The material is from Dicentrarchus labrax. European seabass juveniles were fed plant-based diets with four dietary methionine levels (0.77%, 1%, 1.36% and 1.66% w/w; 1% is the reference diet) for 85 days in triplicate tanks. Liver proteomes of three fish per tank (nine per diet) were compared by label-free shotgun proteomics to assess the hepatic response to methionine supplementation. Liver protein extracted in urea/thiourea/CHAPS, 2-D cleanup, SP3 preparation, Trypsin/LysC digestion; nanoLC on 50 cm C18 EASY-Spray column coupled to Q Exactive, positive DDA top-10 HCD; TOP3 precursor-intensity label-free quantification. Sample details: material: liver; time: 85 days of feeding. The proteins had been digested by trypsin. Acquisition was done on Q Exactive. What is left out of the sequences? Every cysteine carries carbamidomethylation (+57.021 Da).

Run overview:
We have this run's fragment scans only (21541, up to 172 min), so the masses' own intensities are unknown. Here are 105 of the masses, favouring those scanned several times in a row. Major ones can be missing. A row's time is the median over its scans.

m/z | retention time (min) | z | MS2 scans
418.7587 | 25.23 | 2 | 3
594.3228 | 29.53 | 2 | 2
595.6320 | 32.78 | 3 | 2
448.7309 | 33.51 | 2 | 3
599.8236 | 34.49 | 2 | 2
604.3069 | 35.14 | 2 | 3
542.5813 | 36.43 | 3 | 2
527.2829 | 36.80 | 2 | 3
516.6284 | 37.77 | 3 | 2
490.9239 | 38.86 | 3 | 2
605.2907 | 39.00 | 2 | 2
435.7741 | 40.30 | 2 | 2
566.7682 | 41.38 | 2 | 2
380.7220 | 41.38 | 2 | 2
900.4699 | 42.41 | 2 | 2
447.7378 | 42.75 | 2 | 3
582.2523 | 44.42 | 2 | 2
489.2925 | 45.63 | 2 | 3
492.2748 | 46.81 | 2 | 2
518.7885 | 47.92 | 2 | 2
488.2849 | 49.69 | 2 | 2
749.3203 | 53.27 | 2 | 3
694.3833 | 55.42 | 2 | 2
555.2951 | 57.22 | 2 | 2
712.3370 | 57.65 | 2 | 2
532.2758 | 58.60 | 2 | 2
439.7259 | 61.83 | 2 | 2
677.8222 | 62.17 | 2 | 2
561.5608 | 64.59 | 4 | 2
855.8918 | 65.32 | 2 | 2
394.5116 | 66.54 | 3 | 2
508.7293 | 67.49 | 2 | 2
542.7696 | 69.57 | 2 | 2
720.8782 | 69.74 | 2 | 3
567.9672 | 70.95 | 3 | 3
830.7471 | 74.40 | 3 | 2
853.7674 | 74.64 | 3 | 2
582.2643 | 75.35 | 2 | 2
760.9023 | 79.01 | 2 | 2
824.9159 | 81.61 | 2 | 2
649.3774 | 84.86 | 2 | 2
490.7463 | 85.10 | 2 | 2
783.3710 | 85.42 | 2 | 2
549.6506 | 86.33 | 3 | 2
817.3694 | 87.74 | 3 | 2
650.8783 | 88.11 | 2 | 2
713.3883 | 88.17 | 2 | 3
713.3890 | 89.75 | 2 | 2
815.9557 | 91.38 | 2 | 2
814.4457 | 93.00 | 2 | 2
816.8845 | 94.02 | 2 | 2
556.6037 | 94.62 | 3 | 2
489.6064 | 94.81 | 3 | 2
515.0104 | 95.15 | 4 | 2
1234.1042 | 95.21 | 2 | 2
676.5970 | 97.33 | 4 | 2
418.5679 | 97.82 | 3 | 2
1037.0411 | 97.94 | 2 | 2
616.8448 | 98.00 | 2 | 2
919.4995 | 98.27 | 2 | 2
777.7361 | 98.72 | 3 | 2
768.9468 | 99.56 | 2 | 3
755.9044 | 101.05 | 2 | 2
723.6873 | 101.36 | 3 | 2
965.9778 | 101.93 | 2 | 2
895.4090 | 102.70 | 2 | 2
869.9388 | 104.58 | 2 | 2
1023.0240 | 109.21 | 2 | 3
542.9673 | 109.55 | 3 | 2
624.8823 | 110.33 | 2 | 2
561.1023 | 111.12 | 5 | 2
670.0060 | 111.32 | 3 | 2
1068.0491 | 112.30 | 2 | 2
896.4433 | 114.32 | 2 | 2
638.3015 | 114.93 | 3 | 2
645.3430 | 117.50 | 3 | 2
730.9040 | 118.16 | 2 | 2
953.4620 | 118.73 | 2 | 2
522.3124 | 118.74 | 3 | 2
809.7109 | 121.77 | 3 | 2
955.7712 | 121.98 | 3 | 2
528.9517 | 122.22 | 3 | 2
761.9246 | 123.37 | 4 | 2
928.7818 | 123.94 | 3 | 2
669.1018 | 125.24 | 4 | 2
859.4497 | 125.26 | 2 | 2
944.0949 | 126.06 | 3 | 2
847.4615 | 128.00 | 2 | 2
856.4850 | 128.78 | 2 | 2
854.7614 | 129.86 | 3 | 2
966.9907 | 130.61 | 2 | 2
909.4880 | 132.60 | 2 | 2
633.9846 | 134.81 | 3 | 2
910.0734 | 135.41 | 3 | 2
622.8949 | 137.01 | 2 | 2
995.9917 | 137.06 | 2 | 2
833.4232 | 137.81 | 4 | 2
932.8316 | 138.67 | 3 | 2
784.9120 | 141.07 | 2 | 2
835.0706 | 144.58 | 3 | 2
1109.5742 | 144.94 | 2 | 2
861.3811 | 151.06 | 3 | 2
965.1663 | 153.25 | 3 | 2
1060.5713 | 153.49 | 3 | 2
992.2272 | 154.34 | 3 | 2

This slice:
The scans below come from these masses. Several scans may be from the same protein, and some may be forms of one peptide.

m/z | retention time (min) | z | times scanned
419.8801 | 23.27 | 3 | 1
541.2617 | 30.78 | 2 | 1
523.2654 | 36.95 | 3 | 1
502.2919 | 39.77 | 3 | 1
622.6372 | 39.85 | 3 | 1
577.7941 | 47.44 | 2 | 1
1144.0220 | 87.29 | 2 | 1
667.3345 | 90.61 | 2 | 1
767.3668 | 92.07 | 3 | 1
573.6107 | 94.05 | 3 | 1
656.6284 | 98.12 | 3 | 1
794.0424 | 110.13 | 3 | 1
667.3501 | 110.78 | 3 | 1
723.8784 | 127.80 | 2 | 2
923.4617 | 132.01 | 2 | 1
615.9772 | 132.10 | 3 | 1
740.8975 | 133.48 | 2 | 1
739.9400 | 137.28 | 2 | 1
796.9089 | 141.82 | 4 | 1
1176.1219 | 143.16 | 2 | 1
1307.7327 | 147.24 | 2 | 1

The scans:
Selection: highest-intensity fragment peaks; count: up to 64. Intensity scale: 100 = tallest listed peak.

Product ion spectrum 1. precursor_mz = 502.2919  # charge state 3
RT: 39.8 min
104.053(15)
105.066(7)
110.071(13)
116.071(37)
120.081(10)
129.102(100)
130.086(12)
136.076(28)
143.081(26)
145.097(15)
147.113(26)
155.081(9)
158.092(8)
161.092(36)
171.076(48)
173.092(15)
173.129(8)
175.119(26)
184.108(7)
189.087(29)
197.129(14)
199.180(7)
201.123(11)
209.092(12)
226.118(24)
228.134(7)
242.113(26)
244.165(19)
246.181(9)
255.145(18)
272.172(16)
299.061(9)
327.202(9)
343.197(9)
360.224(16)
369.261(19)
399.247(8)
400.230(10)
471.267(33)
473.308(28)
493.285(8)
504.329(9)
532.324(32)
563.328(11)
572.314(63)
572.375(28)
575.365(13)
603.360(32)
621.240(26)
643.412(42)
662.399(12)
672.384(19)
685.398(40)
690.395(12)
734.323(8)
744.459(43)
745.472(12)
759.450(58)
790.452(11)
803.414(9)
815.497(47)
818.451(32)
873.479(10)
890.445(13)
Candidate: RVLYASQLTAQPR via the M+2 peak [90%]
Peak identities: 120.081 is b2-NH3++, 136.076 is Y immonium, 158.092 is y1-NH3, 175.119 is y1, 255.145 is y2-NH3, 272.172 is y2, 343.197 is int QLT, 369.261 is b3, 400.230 is y3, 471.267 is y4, 504.329 is a4, 532.324 is b4, 572.314 is y5, 575.365 is a5, 603.360 is b5, 662.399 is a6, 672.384 is b6-H2O, 685.398 is y6, 690.395 is b6, 790.452 is a7, 818.451 is b7

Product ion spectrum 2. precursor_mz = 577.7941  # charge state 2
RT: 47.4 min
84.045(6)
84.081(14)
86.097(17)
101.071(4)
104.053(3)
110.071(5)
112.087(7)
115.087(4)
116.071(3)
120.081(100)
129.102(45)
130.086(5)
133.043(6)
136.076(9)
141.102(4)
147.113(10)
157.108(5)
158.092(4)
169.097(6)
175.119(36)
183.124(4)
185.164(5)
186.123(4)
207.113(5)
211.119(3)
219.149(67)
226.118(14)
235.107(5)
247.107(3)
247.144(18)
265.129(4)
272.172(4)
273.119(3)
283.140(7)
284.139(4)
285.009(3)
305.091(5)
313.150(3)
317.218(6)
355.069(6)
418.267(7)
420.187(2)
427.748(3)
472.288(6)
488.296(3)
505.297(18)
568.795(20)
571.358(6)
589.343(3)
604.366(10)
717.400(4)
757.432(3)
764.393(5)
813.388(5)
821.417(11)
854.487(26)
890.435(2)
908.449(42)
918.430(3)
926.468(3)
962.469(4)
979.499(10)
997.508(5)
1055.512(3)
Candidate: VFSGCVSTGLK [90%]
Peak identities: 84.081 is K-NH3 immonium, 86.097 is L/I immonium, 120.081 is F immonium, 129.102 is y1-H2O, 130.086 is y1-NH3, 133.043 is C(cam) immonium, 147.113 is y1, 207.113 is int FS-CO, 219.149 is a2, 235.107 is int FS, 247.144 is b2, 305.091 is int SGC, 317.218 is y3, 418.267 is y4, 505.297 is y5, 568.795 is prec-H2O++, 604.366 is y6, 764.393 is y7, 821.417 is y8, 890.435 is y9-H2O, 908.449 is y9, 1055.512 is y10
Apparently also in the isolation window: GNKPWVSLPR, 2+, precursor 577.33. Ions: 175.119 is y1, 272.172 is y2, 472.288 is y4, 571.358 is y5, 757.432 is y6, 854.487 is y7

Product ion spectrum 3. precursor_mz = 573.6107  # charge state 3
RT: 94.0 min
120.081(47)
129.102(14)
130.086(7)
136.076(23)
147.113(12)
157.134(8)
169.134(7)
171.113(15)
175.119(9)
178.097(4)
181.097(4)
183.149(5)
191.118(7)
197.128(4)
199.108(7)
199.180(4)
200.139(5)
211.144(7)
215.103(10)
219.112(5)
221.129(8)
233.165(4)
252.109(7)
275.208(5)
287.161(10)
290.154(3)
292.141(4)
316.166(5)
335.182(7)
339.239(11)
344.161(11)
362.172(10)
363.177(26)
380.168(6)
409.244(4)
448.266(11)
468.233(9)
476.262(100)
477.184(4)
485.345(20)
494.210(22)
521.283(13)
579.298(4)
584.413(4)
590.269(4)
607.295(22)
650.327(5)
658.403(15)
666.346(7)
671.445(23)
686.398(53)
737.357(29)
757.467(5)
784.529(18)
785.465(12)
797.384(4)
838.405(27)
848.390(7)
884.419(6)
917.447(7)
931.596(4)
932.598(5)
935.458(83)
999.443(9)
Candidate: NHQNLLDSMEQYVK [99%]
Peak identities: 129.102 is y1-H2O, 130.086 is y1-NH3, 136.076 is Y immonium, 147.113 is y1, 252.109 is b2, 380.168 is b3, 409.244 is y3, 477.184 is b4-NH3, 494.210 is b4, 579.298 is a5, 590.269 is b5-NH3, 607.295 is b5, 666.346 is y5, 797.384 is y6, 884.419 is y7, 999.443 is y8

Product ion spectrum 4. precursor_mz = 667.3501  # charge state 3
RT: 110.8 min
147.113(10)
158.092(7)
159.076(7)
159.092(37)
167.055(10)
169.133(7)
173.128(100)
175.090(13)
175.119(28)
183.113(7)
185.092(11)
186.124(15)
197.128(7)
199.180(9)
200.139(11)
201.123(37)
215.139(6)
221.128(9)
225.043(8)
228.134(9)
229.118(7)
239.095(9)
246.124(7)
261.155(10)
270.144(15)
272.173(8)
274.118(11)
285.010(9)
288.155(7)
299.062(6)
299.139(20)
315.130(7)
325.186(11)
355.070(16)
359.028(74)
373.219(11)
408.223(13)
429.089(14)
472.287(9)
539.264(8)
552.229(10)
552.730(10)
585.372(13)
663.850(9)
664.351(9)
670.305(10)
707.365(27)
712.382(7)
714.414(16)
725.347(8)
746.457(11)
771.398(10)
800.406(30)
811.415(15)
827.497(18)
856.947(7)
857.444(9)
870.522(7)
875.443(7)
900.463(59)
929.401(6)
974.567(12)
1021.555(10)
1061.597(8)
Candidate: TVSLWSWVNRPQELER [90%]
Peak identities: 158.092 is y1-NH3, 159.092 is W immonium, 173.128 is a2, 175.119 is y1, 183.113 is b2-H2O, 201.123 is b2, 270.144 is b3-H2O, 288.155 is b3, 663.850 is b11++, 664.351 is b11++ iso1, 707.365 is y11++, 771.398 is y6, 800.406 is y12++, 856.947 is y13++, 857.444 is y13++ iso1, 900.463 is y14++

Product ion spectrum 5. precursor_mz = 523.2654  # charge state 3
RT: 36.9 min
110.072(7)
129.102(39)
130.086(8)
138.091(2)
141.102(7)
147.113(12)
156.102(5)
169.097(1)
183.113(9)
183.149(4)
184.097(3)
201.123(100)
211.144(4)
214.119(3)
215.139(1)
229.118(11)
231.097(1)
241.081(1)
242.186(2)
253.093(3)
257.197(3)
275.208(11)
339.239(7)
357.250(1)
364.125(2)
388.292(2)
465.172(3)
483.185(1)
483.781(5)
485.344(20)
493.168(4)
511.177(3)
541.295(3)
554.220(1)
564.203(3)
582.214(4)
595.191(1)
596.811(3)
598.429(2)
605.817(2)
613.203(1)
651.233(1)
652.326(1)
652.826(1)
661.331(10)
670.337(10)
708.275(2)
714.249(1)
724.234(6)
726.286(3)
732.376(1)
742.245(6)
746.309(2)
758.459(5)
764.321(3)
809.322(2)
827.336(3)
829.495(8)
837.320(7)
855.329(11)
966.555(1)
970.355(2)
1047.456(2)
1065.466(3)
Candidate: DLEEDHACIPLKK [99%]
Peak identities: 110.072 is H immonium, 129.102 is y1-H2O, 130.086 is y1-NH3, 147.113 is y1, 183.149 is int IP-CO, 201.123 is a2, 211.144 is int IP, 229.118 is b2, 242.186 is int LK, 253.093 is int DH, 257.197 is y2-H2O, 275.208 is y2, 339.239 is int PLK, 388.292 is y3, 483.781 is y8++, 485.344 is y4, 511.177 is int EEDH, 541.295 is y9++, 596.811 is y10-H2O++, 598.429 is y5, 605.817 is y10++, 661.331 is y11-H2O++, 670.337 is y11++, 758.459 is y6, 829.495 is y7, 966.555 is y8, 970.355 is b8

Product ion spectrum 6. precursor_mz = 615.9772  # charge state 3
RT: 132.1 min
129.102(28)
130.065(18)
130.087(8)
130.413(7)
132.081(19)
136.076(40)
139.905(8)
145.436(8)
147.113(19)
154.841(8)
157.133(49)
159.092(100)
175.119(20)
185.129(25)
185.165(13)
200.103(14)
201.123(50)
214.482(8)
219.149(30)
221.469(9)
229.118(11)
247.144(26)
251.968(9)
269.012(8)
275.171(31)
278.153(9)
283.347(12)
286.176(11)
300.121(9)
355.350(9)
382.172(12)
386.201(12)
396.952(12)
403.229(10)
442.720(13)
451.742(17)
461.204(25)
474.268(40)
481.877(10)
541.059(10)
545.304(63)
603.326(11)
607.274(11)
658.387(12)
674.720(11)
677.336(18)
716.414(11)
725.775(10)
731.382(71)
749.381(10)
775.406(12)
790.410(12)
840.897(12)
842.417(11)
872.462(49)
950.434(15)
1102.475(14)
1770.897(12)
Candidate: ALTMQDLDNIWAAQAGK [99%]
Peak identities: 129.102 is y1-H2O, 130.087 is y1-NH3, 147.113 is y1, 157.133 is a2, 159.092 is W immonium, 185.129 is b2, 275.171 is y3, 286.176 is b3, 386.201 is y4-NH3, 403.229 is y4, 474.268 is y5, 545.304 is y6, 731.382 is y7

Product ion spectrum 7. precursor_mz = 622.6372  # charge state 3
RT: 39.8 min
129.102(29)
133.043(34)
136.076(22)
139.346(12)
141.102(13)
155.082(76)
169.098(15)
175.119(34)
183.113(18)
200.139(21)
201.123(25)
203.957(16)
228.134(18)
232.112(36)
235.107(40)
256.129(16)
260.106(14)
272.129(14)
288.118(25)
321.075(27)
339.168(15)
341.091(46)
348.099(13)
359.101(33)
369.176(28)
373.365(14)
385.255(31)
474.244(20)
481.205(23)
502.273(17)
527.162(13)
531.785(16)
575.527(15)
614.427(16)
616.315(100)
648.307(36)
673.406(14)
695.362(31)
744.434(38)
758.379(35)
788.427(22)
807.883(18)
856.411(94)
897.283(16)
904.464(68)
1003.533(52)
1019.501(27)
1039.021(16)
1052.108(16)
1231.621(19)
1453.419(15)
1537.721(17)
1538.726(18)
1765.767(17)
Candidate: GPPGPNDPYGRPPPYER [90%]
Peak identities: 136.076 is Y immonium, 155.082 is b2, 175.119 is y1, 474.244 is int PYGR, 481.205 is int PGPND, 616.315 is y10++, 758.379 is y6, 807.883 is y14++, 856.411 is y15++, 1231.621 is y10

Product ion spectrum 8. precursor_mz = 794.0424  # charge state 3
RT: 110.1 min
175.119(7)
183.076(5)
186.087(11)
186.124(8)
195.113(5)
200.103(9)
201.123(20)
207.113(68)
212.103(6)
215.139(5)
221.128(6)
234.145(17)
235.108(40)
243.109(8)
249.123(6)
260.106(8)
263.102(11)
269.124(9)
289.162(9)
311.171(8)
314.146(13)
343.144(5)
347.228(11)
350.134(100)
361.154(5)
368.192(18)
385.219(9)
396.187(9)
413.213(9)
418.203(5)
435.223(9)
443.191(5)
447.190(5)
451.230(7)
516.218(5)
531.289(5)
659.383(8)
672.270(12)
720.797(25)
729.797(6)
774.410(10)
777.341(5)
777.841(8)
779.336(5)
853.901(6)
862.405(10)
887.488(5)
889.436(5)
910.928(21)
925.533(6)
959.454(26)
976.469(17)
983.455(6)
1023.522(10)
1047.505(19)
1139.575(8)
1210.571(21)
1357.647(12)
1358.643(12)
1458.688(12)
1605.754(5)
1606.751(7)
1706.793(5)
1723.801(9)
Candidate: unassigned

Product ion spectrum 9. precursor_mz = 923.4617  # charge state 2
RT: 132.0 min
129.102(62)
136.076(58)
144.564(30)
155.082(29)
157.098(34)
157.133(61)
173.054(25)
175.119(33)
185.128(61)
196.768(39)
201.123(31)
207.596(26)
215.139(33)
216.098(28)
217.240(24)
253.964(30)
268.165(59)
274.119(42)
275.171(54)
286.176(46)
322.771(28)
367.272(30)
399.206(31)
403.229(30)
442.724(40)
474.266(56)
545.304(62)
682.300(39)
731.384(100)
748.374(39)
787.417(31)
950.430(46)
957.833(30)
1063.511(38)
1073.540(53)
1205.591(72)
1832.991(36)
The same neutral mass as scan 6, at another charge and at about the same time. Shared peaks include that scan's b2, b3, y3, y4, y5, y6 and y7.
Candidate: ALTMQDLDNIWAAQAGK [99%]
Peak identities: 129.102 is y1-H2O, 157.133 is a2, 185.128 is b2, 268.165 is b3-H2O, 275.171 is y3, 286.176 is b3, 399.206 is b4-H2O, 403.229 is y4, 474.266 is y5, 545.304 is y6, 731.384 is y7, 1073.540 is y10

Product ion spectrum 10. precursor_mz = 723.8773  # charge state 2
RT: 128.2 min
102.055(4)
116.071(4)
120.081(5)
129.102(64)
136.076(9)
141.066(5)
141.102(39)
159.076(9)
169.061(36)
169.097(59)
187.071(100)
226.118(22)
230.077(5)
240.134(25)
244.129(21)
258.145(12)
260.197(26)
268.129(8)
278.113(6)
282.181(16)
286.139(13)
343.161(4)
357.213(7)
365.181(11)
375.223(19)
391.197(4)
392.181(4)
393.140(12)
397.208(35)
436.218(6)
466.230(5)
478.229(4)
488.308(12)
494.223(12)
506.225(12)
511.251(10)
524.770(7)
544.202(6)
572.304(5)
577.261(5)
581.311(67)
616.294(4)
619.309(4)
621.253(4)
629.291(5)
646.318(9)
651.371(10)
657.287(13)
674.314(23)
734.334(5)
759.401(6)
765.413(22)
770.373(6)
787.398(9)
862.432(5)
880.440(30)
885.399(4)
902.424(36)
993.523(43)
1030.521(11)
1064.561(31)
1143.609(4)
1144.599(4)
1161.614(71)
Candidate: EGVPALDNYLDKL [99%]
Peak identities: 102.055 is a1, 136.076 is Y immonium, 141.102 is int PA-CO, 159.076 is a2, 169.061 is b2-H2O, 169.097 is int PA, 187.071 is b2, 230.077 is int DN, 244.129 is int DK, 258.145 is a3, 260.197 is y2, 268.129 is b3-H2O, 278.113 is int NY, 282.181 is int PAL, 286.139 is b3, 343.161 is int LDN, 357.213 is y3-H2O, 365.181 is b4-H2O, 375.223 is y3, 391.197 is int NYL, 392.181 is int YLD, 393.140 is int DNY, 397.208 is int PALD, 436.218 is b5-H2O, 488.308 is y4, 506.225 is int LDNY, 511.251 is int PALDN, 572.304 is y10-H2O++, 581.311 is y10++, 651.371 is y5, 674.314 is int PALDNY, 765.413 is y6, 862.432 is y7-H2O, 880.440 is y7, 993.523 is y8, 1064.561 is y9, 1143.609 is y10-H2O, 1161.614 is y10

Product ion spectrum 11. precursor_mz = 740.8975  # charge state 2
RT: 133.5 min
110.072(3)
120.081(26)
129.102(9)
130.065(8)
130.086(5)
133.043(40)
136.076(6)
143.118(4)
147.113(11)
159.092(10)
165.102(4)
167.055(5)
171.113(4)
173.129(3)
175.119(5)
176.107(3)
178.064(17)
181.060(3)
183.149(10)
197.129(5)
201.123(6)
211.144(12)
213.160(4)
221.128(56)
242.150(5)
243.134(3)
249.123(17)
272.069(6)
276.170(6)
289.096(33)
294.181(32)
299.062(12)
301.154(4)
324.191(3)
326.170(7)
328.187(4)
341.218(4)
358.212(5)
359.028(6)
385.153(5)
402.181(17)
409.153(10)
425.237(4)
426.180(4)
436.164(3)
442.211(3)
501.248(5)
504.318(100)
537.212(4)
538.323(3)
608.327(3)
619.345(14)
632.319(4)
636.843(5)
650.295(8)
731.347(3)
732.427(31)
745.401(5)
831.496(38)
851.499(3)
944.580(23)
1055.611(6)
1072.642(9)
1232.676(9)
Candidate: TFCQLVLDPIFK [99%]
Peak identities: 120.081 is F immonium, 129.102 is y1-H2O, 130.086 is y1-NH3, 133.043 is C(cam) immonium, 147.113 is y1, 183.149 is int PI-CO, 211.144 is int PI, 213.160 is int LV, 221.128 is a2, 242.150 is int QL, 249.123 is b2, 276.170 is y2-H2O, 289.096 is int CQ, 294.181 is y2, 326.170 is int LDP, 328.187 is int VLD, 341.218 is int QLV, 358.212 is int PIF, 402.181 is int CQL, 409.153 is b3, 425.237 is int VLDP, 436.164 is int FCQ, 501.248 is int CQLV, 504.318 is y4, 537.212 is b4, 608.327 is y10-NH3++, 619.345 is y5, 650.295 is b5, 731.347 is b6-H2O, 732.427 is y6, 831.496 is y7, 944.580 is y8, 1055.611 is y9-NH3, 1072.642 is y9, 1232.676 is y10

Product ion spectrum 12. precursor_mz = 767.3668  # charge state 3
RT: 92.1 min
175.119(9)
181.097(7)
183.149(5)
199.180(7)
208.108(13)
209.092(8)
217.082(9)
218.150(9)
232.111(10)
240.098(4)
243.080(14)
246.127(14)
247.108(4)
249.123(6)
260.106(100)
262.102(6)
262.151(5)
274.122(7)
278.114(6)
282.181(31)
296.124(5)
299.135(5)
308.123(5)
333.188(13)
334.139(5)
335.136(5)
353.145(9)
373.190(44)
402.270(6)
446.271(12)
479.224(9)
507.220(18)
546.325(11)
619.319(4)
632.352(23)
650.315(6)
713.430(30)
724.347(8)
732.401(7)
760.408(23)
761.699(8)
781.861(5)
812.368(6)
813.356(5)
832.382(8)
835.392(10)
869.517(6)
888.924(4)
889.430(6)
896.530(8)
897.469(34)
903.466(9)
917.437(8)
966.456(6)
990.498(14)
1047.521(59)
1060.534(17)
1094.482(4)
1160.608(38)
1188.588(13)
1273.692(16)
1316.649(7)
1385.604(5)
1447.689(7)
Candidate: QPSGPGLTDMQQYHQWLASR [99%]
Peak identities: 175.119 is y1, 208.108 is b2-H2O, 209.092 is b2-NH3, 262.151 is y2, 296.124 is b3-NH3, 299.135 is int SGPG, 333.188 is y3, 353.145 is b4-NH3, 446.271 is y4, 507.220 is b6-NH3, 619.319 is b7-H2O, 632.352 is y5, 650.315 is y10-NH3++, 724.347 is y11++, 760.408 is y6, 781.861 is y12++, 832.382 is y13++, 835.392 is b9-H2O, 888.924 is y14++, 889.430 is y14++ iso1, 897.469 is y7, 917.437 is y15++, 1060.534 is y8, 1094.482 is b11-H2O, 1188.588 is y9, 1316.649 is y10, 1385.604 is b13-H2O, 1447.689 is y11
Apparently also in the isolation window: ICVIGSGNWGSAIAK, 2+, precursor 766.90. Ions: 218.150 is y2, 274.122 is b2, 373.190 is b3, 402.270 is y4, 546.325 is y6, 732.401 is y7, 903.466 is y9, 990.498 is y10, 1047.521 is y11, 1160.608 is y12

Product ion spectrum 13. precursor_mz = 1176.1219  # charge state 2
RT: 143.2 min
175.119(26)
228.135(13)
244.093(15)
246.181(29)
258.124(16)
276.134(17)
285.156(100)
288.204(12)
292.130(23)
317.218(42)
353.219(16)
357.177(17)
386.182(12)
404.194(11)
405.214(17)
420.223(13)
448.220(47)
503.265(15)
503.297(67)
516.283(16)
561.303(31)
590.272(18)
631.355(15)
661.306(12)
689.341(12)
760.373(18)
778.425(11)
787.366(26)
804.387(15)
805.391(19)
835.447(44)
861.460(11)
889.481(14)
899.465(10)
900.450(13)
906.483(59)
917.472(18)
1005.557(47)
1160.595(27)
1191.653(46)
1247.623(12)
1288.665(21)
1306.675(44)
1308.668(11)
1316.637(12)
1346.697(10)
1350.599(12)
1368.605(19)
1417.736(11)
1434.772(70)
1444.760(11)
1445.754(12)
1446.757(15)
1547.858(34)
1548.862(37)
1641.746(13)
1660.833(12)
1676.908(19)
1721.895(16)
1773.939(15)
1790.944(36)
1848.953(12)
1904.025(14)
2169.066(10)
Candidate: GVQYLNEIKDSVVAGFQWAVK [99%]
Peak identities: 228.135 is int VQ, 244.093 is int NE, 246.181 is y2, 258.124 is int WA, 276.134 is int FQ, 285.156 is b3, 292.130 is int QY, 317.218 is y3, 357.177 is int LNE, 386.182 is int QWA, 404.194 is int AGFQ, 405.214 is int QYL, 420.223 is a4, 448.220 is b4, 503.297 is y4, 561.303 is b5, 631.355 is y5, 778.425 is y6, 787.366 is b7-NH3, 804.387 is b7, 835.447 is y7, 889.481 is a8, 899.465 is b8-H2O, 900.450 is b8-NH3, 906.483 is y8, 917.472 is b8, 1005.557 is y9, 1160.595 is b10, 1191.653 is y11, 1247.623 is b11, 1288.665 is y12-H2O, 1306.675 is y12, 1346.697 is b12, 1417.736 is y13-NH3, 1434.772 is y13, 1445.754 is b13, 1446.757 is b13 iso1, 1547.858 is y14, 1548.862 is y14 iso1, 1676.908 is y15, 1790.944 is y16, 1848.953 is b17, 1904.025 is y17

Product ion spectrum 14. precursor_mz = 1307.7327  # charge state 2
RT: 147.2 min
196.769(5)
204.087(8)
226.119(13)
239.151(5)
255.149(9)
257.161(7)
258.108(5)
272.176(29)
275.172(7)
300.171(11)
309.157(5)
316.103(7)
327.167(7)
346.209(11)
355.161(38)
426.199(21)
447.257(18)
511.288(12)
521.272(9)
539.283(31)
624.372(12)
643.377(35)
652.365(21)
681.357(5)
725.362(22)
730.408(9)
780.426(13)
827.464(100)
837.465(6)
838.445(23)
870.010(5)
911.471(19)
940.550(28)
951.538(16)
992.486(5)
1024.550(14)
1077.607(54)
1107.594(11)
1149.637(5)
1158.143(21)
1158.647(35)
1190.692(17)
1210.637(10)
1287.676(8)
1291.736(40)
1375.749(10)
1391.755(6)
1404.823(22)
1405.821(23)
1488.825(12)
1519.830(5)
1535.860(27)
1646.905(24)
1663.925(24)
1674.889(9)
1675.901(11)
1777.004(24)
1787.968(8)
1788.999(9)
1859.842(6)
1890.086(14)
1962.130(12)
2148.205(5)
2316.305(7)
Candidate: WLPAGEALLQMITIHLPSPVTAQK [90%]
Peak identities: 226.119 is int PAG, 257.161 is y2-H2O, 258.108 is int AGE, 272.176 is a2, 275.172 is y2, 300.171 is b2, 346.209 is y3, 355.161 is int PAGE, 426.199 is int PAGEA, 447.257 is y4, 539.283 is int PAGEAL, 643.377 is y6, 725.362 is b7, 730.408 is y7, 827.464 is y8, 838.445 is b8, 940.550 is y9, 951.538 is b9, 1077.607 is y10, 1149.637 is y22-NH3++, 1158.143 is y22++, 1158.647 is y22++ iso1, 1190.692 is y11, 1210.637 is b11, 1291.736 is y12, 1404.823 is y13, 1405.821 is y13 iso1, 1519.830 is b14-H2O, 1535.860 is y14, 1646.905 is y15-NH3, 1663.925 is y15, 1674.889 is b15, 1675.901 is b15 iso1, 1777.004 is y16, 1890.086 is y17

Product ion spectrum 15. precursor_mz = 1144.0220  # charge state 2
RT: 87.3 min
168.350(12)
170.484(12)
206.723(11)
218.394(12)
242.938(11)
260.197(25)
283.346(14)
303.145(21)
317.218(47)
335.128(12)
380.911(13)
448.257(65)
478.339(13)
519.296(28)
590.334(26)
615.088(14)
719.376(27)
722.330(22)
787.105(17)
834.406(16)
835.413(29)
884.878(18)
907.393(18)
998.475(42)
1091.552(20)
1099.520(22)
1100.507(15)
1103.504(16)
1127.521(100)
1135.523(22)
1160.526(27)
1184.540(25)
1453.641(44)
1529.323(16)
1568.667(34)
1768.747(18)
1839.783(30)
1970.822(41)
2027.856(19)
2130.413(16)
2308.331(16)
Candidate: YRCELLYEGPGDDEAAMGIK [99%]
Peak identities: 260.197 is y2, 303.145 is b2-NH3, 317.218 is y3, 448.257 is y4, 519.296 is y5, 590.334 is y6, 719.376 is y7, 722.330 is b5, 834.406 is y8, 835.413 is b6, 884.878 is b15++, 998.475 is b7, 1099.520 is a8, 1103.504 is y11, 1127.521 is b8, 1160.526 is y12, 1184.540 is b9, 1453.641 is b12, 1568.667 is b13, 1768.747 is b15, 1839.783 is b16, 1970.822 is b17, 2027.856 is b18

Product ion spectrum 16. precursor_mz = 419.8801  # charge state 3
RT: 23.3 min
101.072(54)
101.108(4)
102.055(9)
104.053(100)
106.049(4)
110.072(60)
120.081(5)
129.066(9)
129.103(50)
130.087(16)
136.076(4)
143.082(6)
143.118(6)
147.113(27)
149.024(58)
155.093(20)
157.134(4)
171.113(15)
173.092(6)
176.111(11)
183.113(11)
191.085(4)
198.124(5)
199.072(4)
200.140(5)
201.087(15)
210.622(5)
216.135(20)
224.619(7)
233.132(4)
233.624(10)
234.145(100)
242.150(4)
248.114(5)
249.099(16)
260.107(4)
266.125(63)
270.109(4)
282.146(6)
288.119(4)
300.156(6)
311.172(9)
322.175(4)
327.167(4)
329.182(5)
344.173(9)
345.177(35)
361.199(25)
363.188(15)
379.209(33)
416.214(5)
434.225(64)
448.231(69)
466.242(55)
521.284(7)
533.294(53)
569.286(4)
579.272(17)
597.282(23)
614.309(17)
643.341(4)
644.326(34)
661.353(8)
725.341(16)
Candidate: HQISMQVAESK [99%]
Peak identities: 101.072 is Q immonium, 101.108 is K immonium, 102.055 is E immonium, 104.053 is M immonium, 110.072 is H immonium, 129.103 is y1-H2O, 130.087 is y1-NH3, 143.118 is int VA-CO, 147.113 is y1, 171.113 is int VA, 173.092 is y3-H2O++, 201.087 is int AE, 216.135 is y2-H2O, 224.619 is b4-H2O++, 233.624 is b4++, 234.145 is y2, 242.150 is int QI, 248.114 is b2-H2O, 249.099 is b2-NH3, 260.107 is int MQ, 266.125 is b2, 270.109 is int AES-H2O, 282.146 is int VAE-H2O, 288.119 is int AES, 300.156 is int VAE, 311.172 is int QIS-H2O, 322.175 is y6-H2O++, 329.182 is int QIS, 345.177 is y3-H2O, 361.199 is b3-H2O, 363.188 is y3, 379.209 is b3, 416.214 is y4-H2O, 434.225 is y4, 448.231 is b8++, 466.242 is b4, 533.294 is y5, 569.286 is a5, 579.272 is b5-H2O, 597.282 is b5, 643.341 is y6-H2O, 644.326 is y6-NH3, 661.353 is y6, 725.341 is b6

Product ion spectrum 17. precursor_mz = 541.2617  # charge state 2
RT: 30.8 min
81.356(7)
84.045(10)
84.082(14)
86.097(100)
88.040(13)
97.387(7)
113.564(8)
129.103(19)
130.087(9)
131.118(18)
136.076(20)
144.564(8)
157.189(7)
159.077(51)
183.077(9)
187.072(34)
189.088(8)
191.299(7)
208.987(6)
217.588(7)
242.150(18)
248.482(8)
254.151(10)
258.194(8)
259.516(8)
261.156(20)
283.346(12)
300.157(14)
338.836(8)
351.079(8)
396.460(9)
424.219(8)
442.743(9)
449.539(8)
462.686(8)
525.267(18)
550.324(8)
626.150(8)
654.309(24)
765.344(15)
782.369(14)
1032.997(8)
Candidate: DALQETYNK [99%]
Peak identities: 84.045 is E-H2O immonium, 84.082 is K-NH3 immonium, 86.097 is L/I immonium, 88.040 is a1, 129.103 is y1-H2O, 130.087 is y1-NH3, 136.076 is Y immonium, 159.077 is a2, 187.072 is b2, 242.150 is int LQ, 261.156 is y2, 300.157 is b3, 424.219 is y3, 525.267 is y4, 654.309 is y5, 765.344 is y6-NH3, 782.369 is y6

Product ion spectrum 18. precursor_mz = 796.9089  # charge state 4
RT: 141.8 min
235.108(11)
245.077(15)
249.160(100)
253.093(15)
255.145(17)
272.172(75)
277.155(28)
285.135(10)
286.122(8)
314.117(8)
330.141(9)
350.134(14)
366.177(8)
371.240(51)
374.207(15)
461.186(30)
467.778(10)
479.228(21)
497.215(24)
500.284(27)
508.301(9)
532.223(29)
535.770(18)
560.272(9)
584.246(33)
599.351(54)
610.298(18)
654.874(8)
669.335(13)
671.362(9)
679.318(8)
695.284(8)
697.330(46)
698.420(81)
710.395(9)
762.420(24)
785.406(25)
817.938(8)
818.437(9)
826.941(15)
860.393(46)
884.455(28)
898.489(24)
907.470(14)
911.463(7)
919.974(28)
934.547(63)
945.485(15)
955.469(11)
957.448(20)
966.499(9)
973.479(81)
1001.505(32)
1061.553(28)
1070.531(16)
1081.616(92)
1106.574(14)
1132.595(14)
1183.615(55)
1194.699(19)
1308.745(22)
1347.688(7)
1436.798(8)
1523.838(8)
Candidate: YISPFHDIPIYADESQNIFHVVVEVPR [99%]
Peak identities: 235.108 is int YA, 245.077 is int DE, 249.160 is a2, 253.093 is int HD, 255.145 is y2-NH3, 272.172 is y2, 277.155 is b2, 285.135 is int FH, 330.141 is int SQN, 350.134 is int YAD, 366.177 is int HDI, 371.240 is y3, 374.207 is int PIY, 467.778 is y8++, 497.215 is int PFHD, 500.284 is y4, 535.770 is b9++, 560.272 is int PIYAD, 599.351 is y5, 610.298 is int PFHDI, 654.874 is y11++, 698.420 is y6, 710.395 is y12-NH3++, 762.420 is y13++, 817.938 is y14-H2O++, 818.437 is y14-H2O++ iso1, 826.941 is y14++, 860.393 is b7, 884.455 is y15++, 911.463 is y16-NH3++, 919.974 is y16++, 934.547 is y8, 945.485 is a8, 955.469 is b8-H2O, 973.479 is b8, 1001.505 is y17++, 1070.531 is b9, 1081.616 is y9, 1106.574 is y19++, 1183.615 is b10, 1194.699 is y10, 1308.745 is y11, 1436.798 is y12, 1523.838 is y13

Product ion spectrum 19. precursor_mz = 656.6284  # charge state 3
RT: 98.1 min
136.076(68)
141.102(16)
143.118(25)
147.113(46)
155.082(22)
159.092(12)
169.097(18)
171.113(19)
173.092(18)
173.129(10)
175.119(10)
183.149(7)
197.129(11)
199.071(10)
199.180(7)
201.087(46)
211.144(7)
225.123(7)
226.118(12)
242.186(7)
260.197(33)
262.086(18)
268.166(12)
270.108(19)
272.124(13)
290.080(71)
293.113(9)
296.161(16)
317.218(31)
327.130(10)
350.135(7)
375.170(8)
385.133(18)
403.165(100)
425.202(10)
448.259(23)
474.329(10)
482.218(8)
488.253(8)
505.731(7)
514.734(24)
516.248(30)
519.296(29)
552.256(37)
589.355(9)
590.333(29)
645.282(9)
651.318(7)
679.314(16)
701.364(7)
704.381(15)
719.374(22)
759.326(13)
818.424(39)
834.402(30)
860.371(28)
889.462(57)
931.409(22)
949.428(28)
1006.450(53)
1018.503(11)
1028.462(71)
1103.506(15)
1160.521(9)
Against scan 15, this peptide measures about 319.17 Da lighter. Recurring here: that scan's y3, y4, y5, y6, y7, y8, y11 and y12. Moved by the same mass: scan 15's b5 to 403.165 (b3 here), b6 to 516.248 (b4 here), b7 to 679.314 (b5 here).
Candidate: CELLYEGPGDDEAAMGIK [99%]
Peak identities: 136.076 is Y immonium, 143.118 is int GI-CO, 147.113 is y1, 155.082 is int GP, 171.113 is int GI, 173.092 is int EA-CO, 201.087 is int EA, 242.186 is y2-H2O, 260.197 is y2, 262.086 is a2, 270.108 is int PGD, 272.124 is int EAA, 290.080 is b2, 293.113 is int YE, 317.218 is y3, 327.130 is int GPGD, 350.135 is int YEG, 375.170 is a3, 385.133 is int PGDD, 403.165 is b3, 448.259 is y4, 488.253 is a4, 516.248 is b4, 519.296 is y5, 552.256 is y11++, 590.333 is y6, 645.282 is y13++, 651.318 is a5, 679.314 is b5, 701.364 is y7-H2O, 719.374 is y7, 834.402 is y8, 949.428 is y9, 1006.450 is y10, 1103.506 is y11, 1160.521 is y12

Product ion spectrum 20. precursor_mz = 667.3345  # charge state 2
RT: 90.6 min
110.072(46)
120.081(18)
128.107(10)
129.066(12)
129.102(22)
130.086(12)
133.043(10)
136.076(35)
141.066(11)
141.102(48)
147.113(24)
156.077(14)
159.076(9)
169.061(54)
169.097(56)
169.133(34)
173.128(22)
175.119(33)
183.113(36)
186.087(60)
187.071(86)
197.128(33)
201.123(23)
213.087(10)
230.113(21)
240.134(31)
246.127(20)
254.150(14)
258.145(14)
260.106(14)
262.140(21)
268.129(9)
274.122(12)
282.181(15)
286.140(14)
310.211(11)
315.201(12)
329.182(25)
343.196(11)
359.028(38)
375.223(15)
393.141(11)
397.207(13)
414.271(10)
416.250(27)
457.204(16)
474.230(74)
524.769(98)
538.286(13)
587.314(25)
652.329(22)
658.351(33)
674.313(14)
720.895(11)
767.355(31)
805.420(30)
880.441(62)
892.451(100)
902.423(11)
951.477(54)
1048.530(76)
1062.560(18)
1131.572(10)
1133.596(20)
Against scan 10, the neutral mass is about 113.09 Da lighter. Shared peaks include scan 10's b2 and b3. Shifted by that mass: scan 10's y2 to 147.113 (y1 here), y3 to 262.140 (y2 here), y4 to 375.223 (y3 here), y5 to 538.286 (y4 here), y6 to 652.329 (y5 here).
Candidate: EGVPALDNYLDK [99%]
Peak identities: 129.102 is y1-H2O, 130.086 is y1-NH3, 136.076 is Y immonium, 147.113 is y1, 159.076 is a2, 169.061 is b2-H2O, 187.071 is b2, 254.150 is int GVP, 258.145 is a3, 262.140 is y2, 268.129 is b3-H2O, 282.181 is int PAL, 286.140 is b3, 375.223 is y3, 393.141 is int DNY, 397.207 is int PALD, 524.769 is y9++, 538.286 is y4, 652.329 is y5, 674.313 is int PALDNY, 767.355 is y6, 880.441 is y7, 951.477 is y8, 1048.530 is y9

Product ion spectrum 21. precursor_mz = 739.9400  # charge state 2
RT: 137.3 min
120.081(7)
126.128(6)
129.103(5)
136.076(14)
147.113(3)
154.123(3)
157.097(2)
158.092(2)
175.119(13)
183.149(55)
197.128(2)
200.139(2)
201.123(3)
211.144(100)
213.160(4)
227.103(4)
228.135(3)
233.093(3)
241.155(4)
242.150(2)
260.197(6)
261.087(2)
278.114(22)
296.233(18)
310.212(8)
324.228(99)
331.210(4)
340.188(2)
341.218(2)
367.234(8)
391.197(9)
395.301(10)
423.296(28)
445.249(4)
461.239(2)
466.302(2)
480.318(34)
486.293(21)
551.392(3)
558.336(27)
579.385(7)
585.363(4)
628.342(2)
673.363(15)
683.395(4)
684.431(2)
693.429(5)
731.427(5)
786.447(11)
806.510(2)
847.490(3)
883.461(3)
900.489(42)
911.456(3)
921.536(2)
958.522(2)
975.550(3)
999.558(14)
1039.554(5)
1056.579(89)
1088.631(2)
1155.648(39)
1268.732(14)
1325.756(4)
Candidate: IPQQILQGLVDVR [40%]; or other [60%]
Peak identities: 158.092 is y1-NH3, 175.119 is y1, 183.149 is a2, 211.144 is b2, 683.395 is y12++, 693.429 is b6, 731.427 is prec-NH3++, 786.447 is y7, 1268.732 is y11

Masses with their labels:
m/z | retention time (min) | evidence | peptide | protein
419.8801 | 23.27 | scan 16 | HQISMQVAESK | agpat3
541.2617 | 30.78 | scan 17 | DALQETYNK | agpat3
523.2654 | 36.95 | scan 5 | DLEEDHACIPLKK | Elongation factor 2 (A0A8C4GKB0)
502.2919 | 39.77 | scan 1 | RVLYASQLTAQPR via the M+2 peak | a variant or close relative of Elongation factor 2 (A0A8C4GKB0)
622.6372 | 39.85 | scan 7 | GPPGPNDPYGRPPPYER | cpsf6
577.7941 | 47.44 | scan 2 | VFSGCVSTGLK | a variant or close relative of Elongation factor 2 (A0A8C4GKB0)
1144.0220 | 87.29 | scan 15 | YRCELLYEGPGDDEAAMGIK | Elongation factor 2 (A0A8C4GKB0)
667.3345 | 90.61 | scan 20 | EGVPALDNYLDK | Elongation factor 2 (A0A8C4GKB0)
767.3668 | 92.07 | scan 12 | QPSGPGLTDMQQYHQWLASR | Growth arrest-specific 2a (A0A8P4KTK0)
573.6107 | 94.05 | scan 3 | NHQNLLDSMEQYVK | usp9
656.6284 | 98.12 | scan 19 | CELLYEGPGDDEAAMGIK | Elongation factor 2 (A0A8C4GKB0)
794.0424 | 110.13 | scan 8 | unassigned | -
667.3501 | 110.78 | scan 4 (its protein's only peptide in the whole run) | TVSLWSWVNRPQELER | mtmr9 (rests on one peptide)
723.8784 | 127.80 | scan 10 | EGVPALDNYLDKL | Elongation factor 2 (A0A8C4GKB0)
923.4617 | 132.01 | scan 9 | ALTMQDLDNIWAAQAGK | usp9
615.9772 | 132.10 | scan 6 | ALTMQDLDNIWAAQAGK | usp9
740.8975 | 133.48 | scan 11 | TFCQLVLDPIFK | a variant or close relative of Elongation factor 2 (A0A8C4GKB0)
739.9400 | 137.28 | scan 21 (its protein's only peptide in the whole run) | IPQQILQGLVDVR (only a guess) | abhd6b, if the peptide is right (rests on one peptide)
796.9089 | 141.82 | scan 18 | YISPFHDIPIYADESQNIFHVVVEVPR | ppa1b
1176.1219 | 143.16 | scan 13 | GVQYLNEIKDSVVAGFQWAVK | Elongation factor 2 (A0A8C4GKB0)
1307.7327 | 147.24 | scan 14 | WLPAGEALLQMITIHLPSPVTAQK | Elongation factor 2 (A0A8C4GKB0)

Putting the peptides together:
- Scans 1, 2, 5, 10, 11, 13, 14, 15, 19 and 20: 10 peptides of Elongation factor 2 (LOC127349691, A0A8C4GKB0) or of its close relatives.
- Scans 3, 6 and 9: 2 peptides of ubiquitinyl hydrolase 1 (usp9, A0A8C4GNU2). These scans cover residues 426-442 and 1750-1763 of its 2605 residues.
- Scans 16 and 17: 2 peptides of Phospholipid/glycerol acyltransferase domain-containing protein (agpat3, A0A8P4G089). These scans cover residues 185-195 and 282-290 of its 377 residues.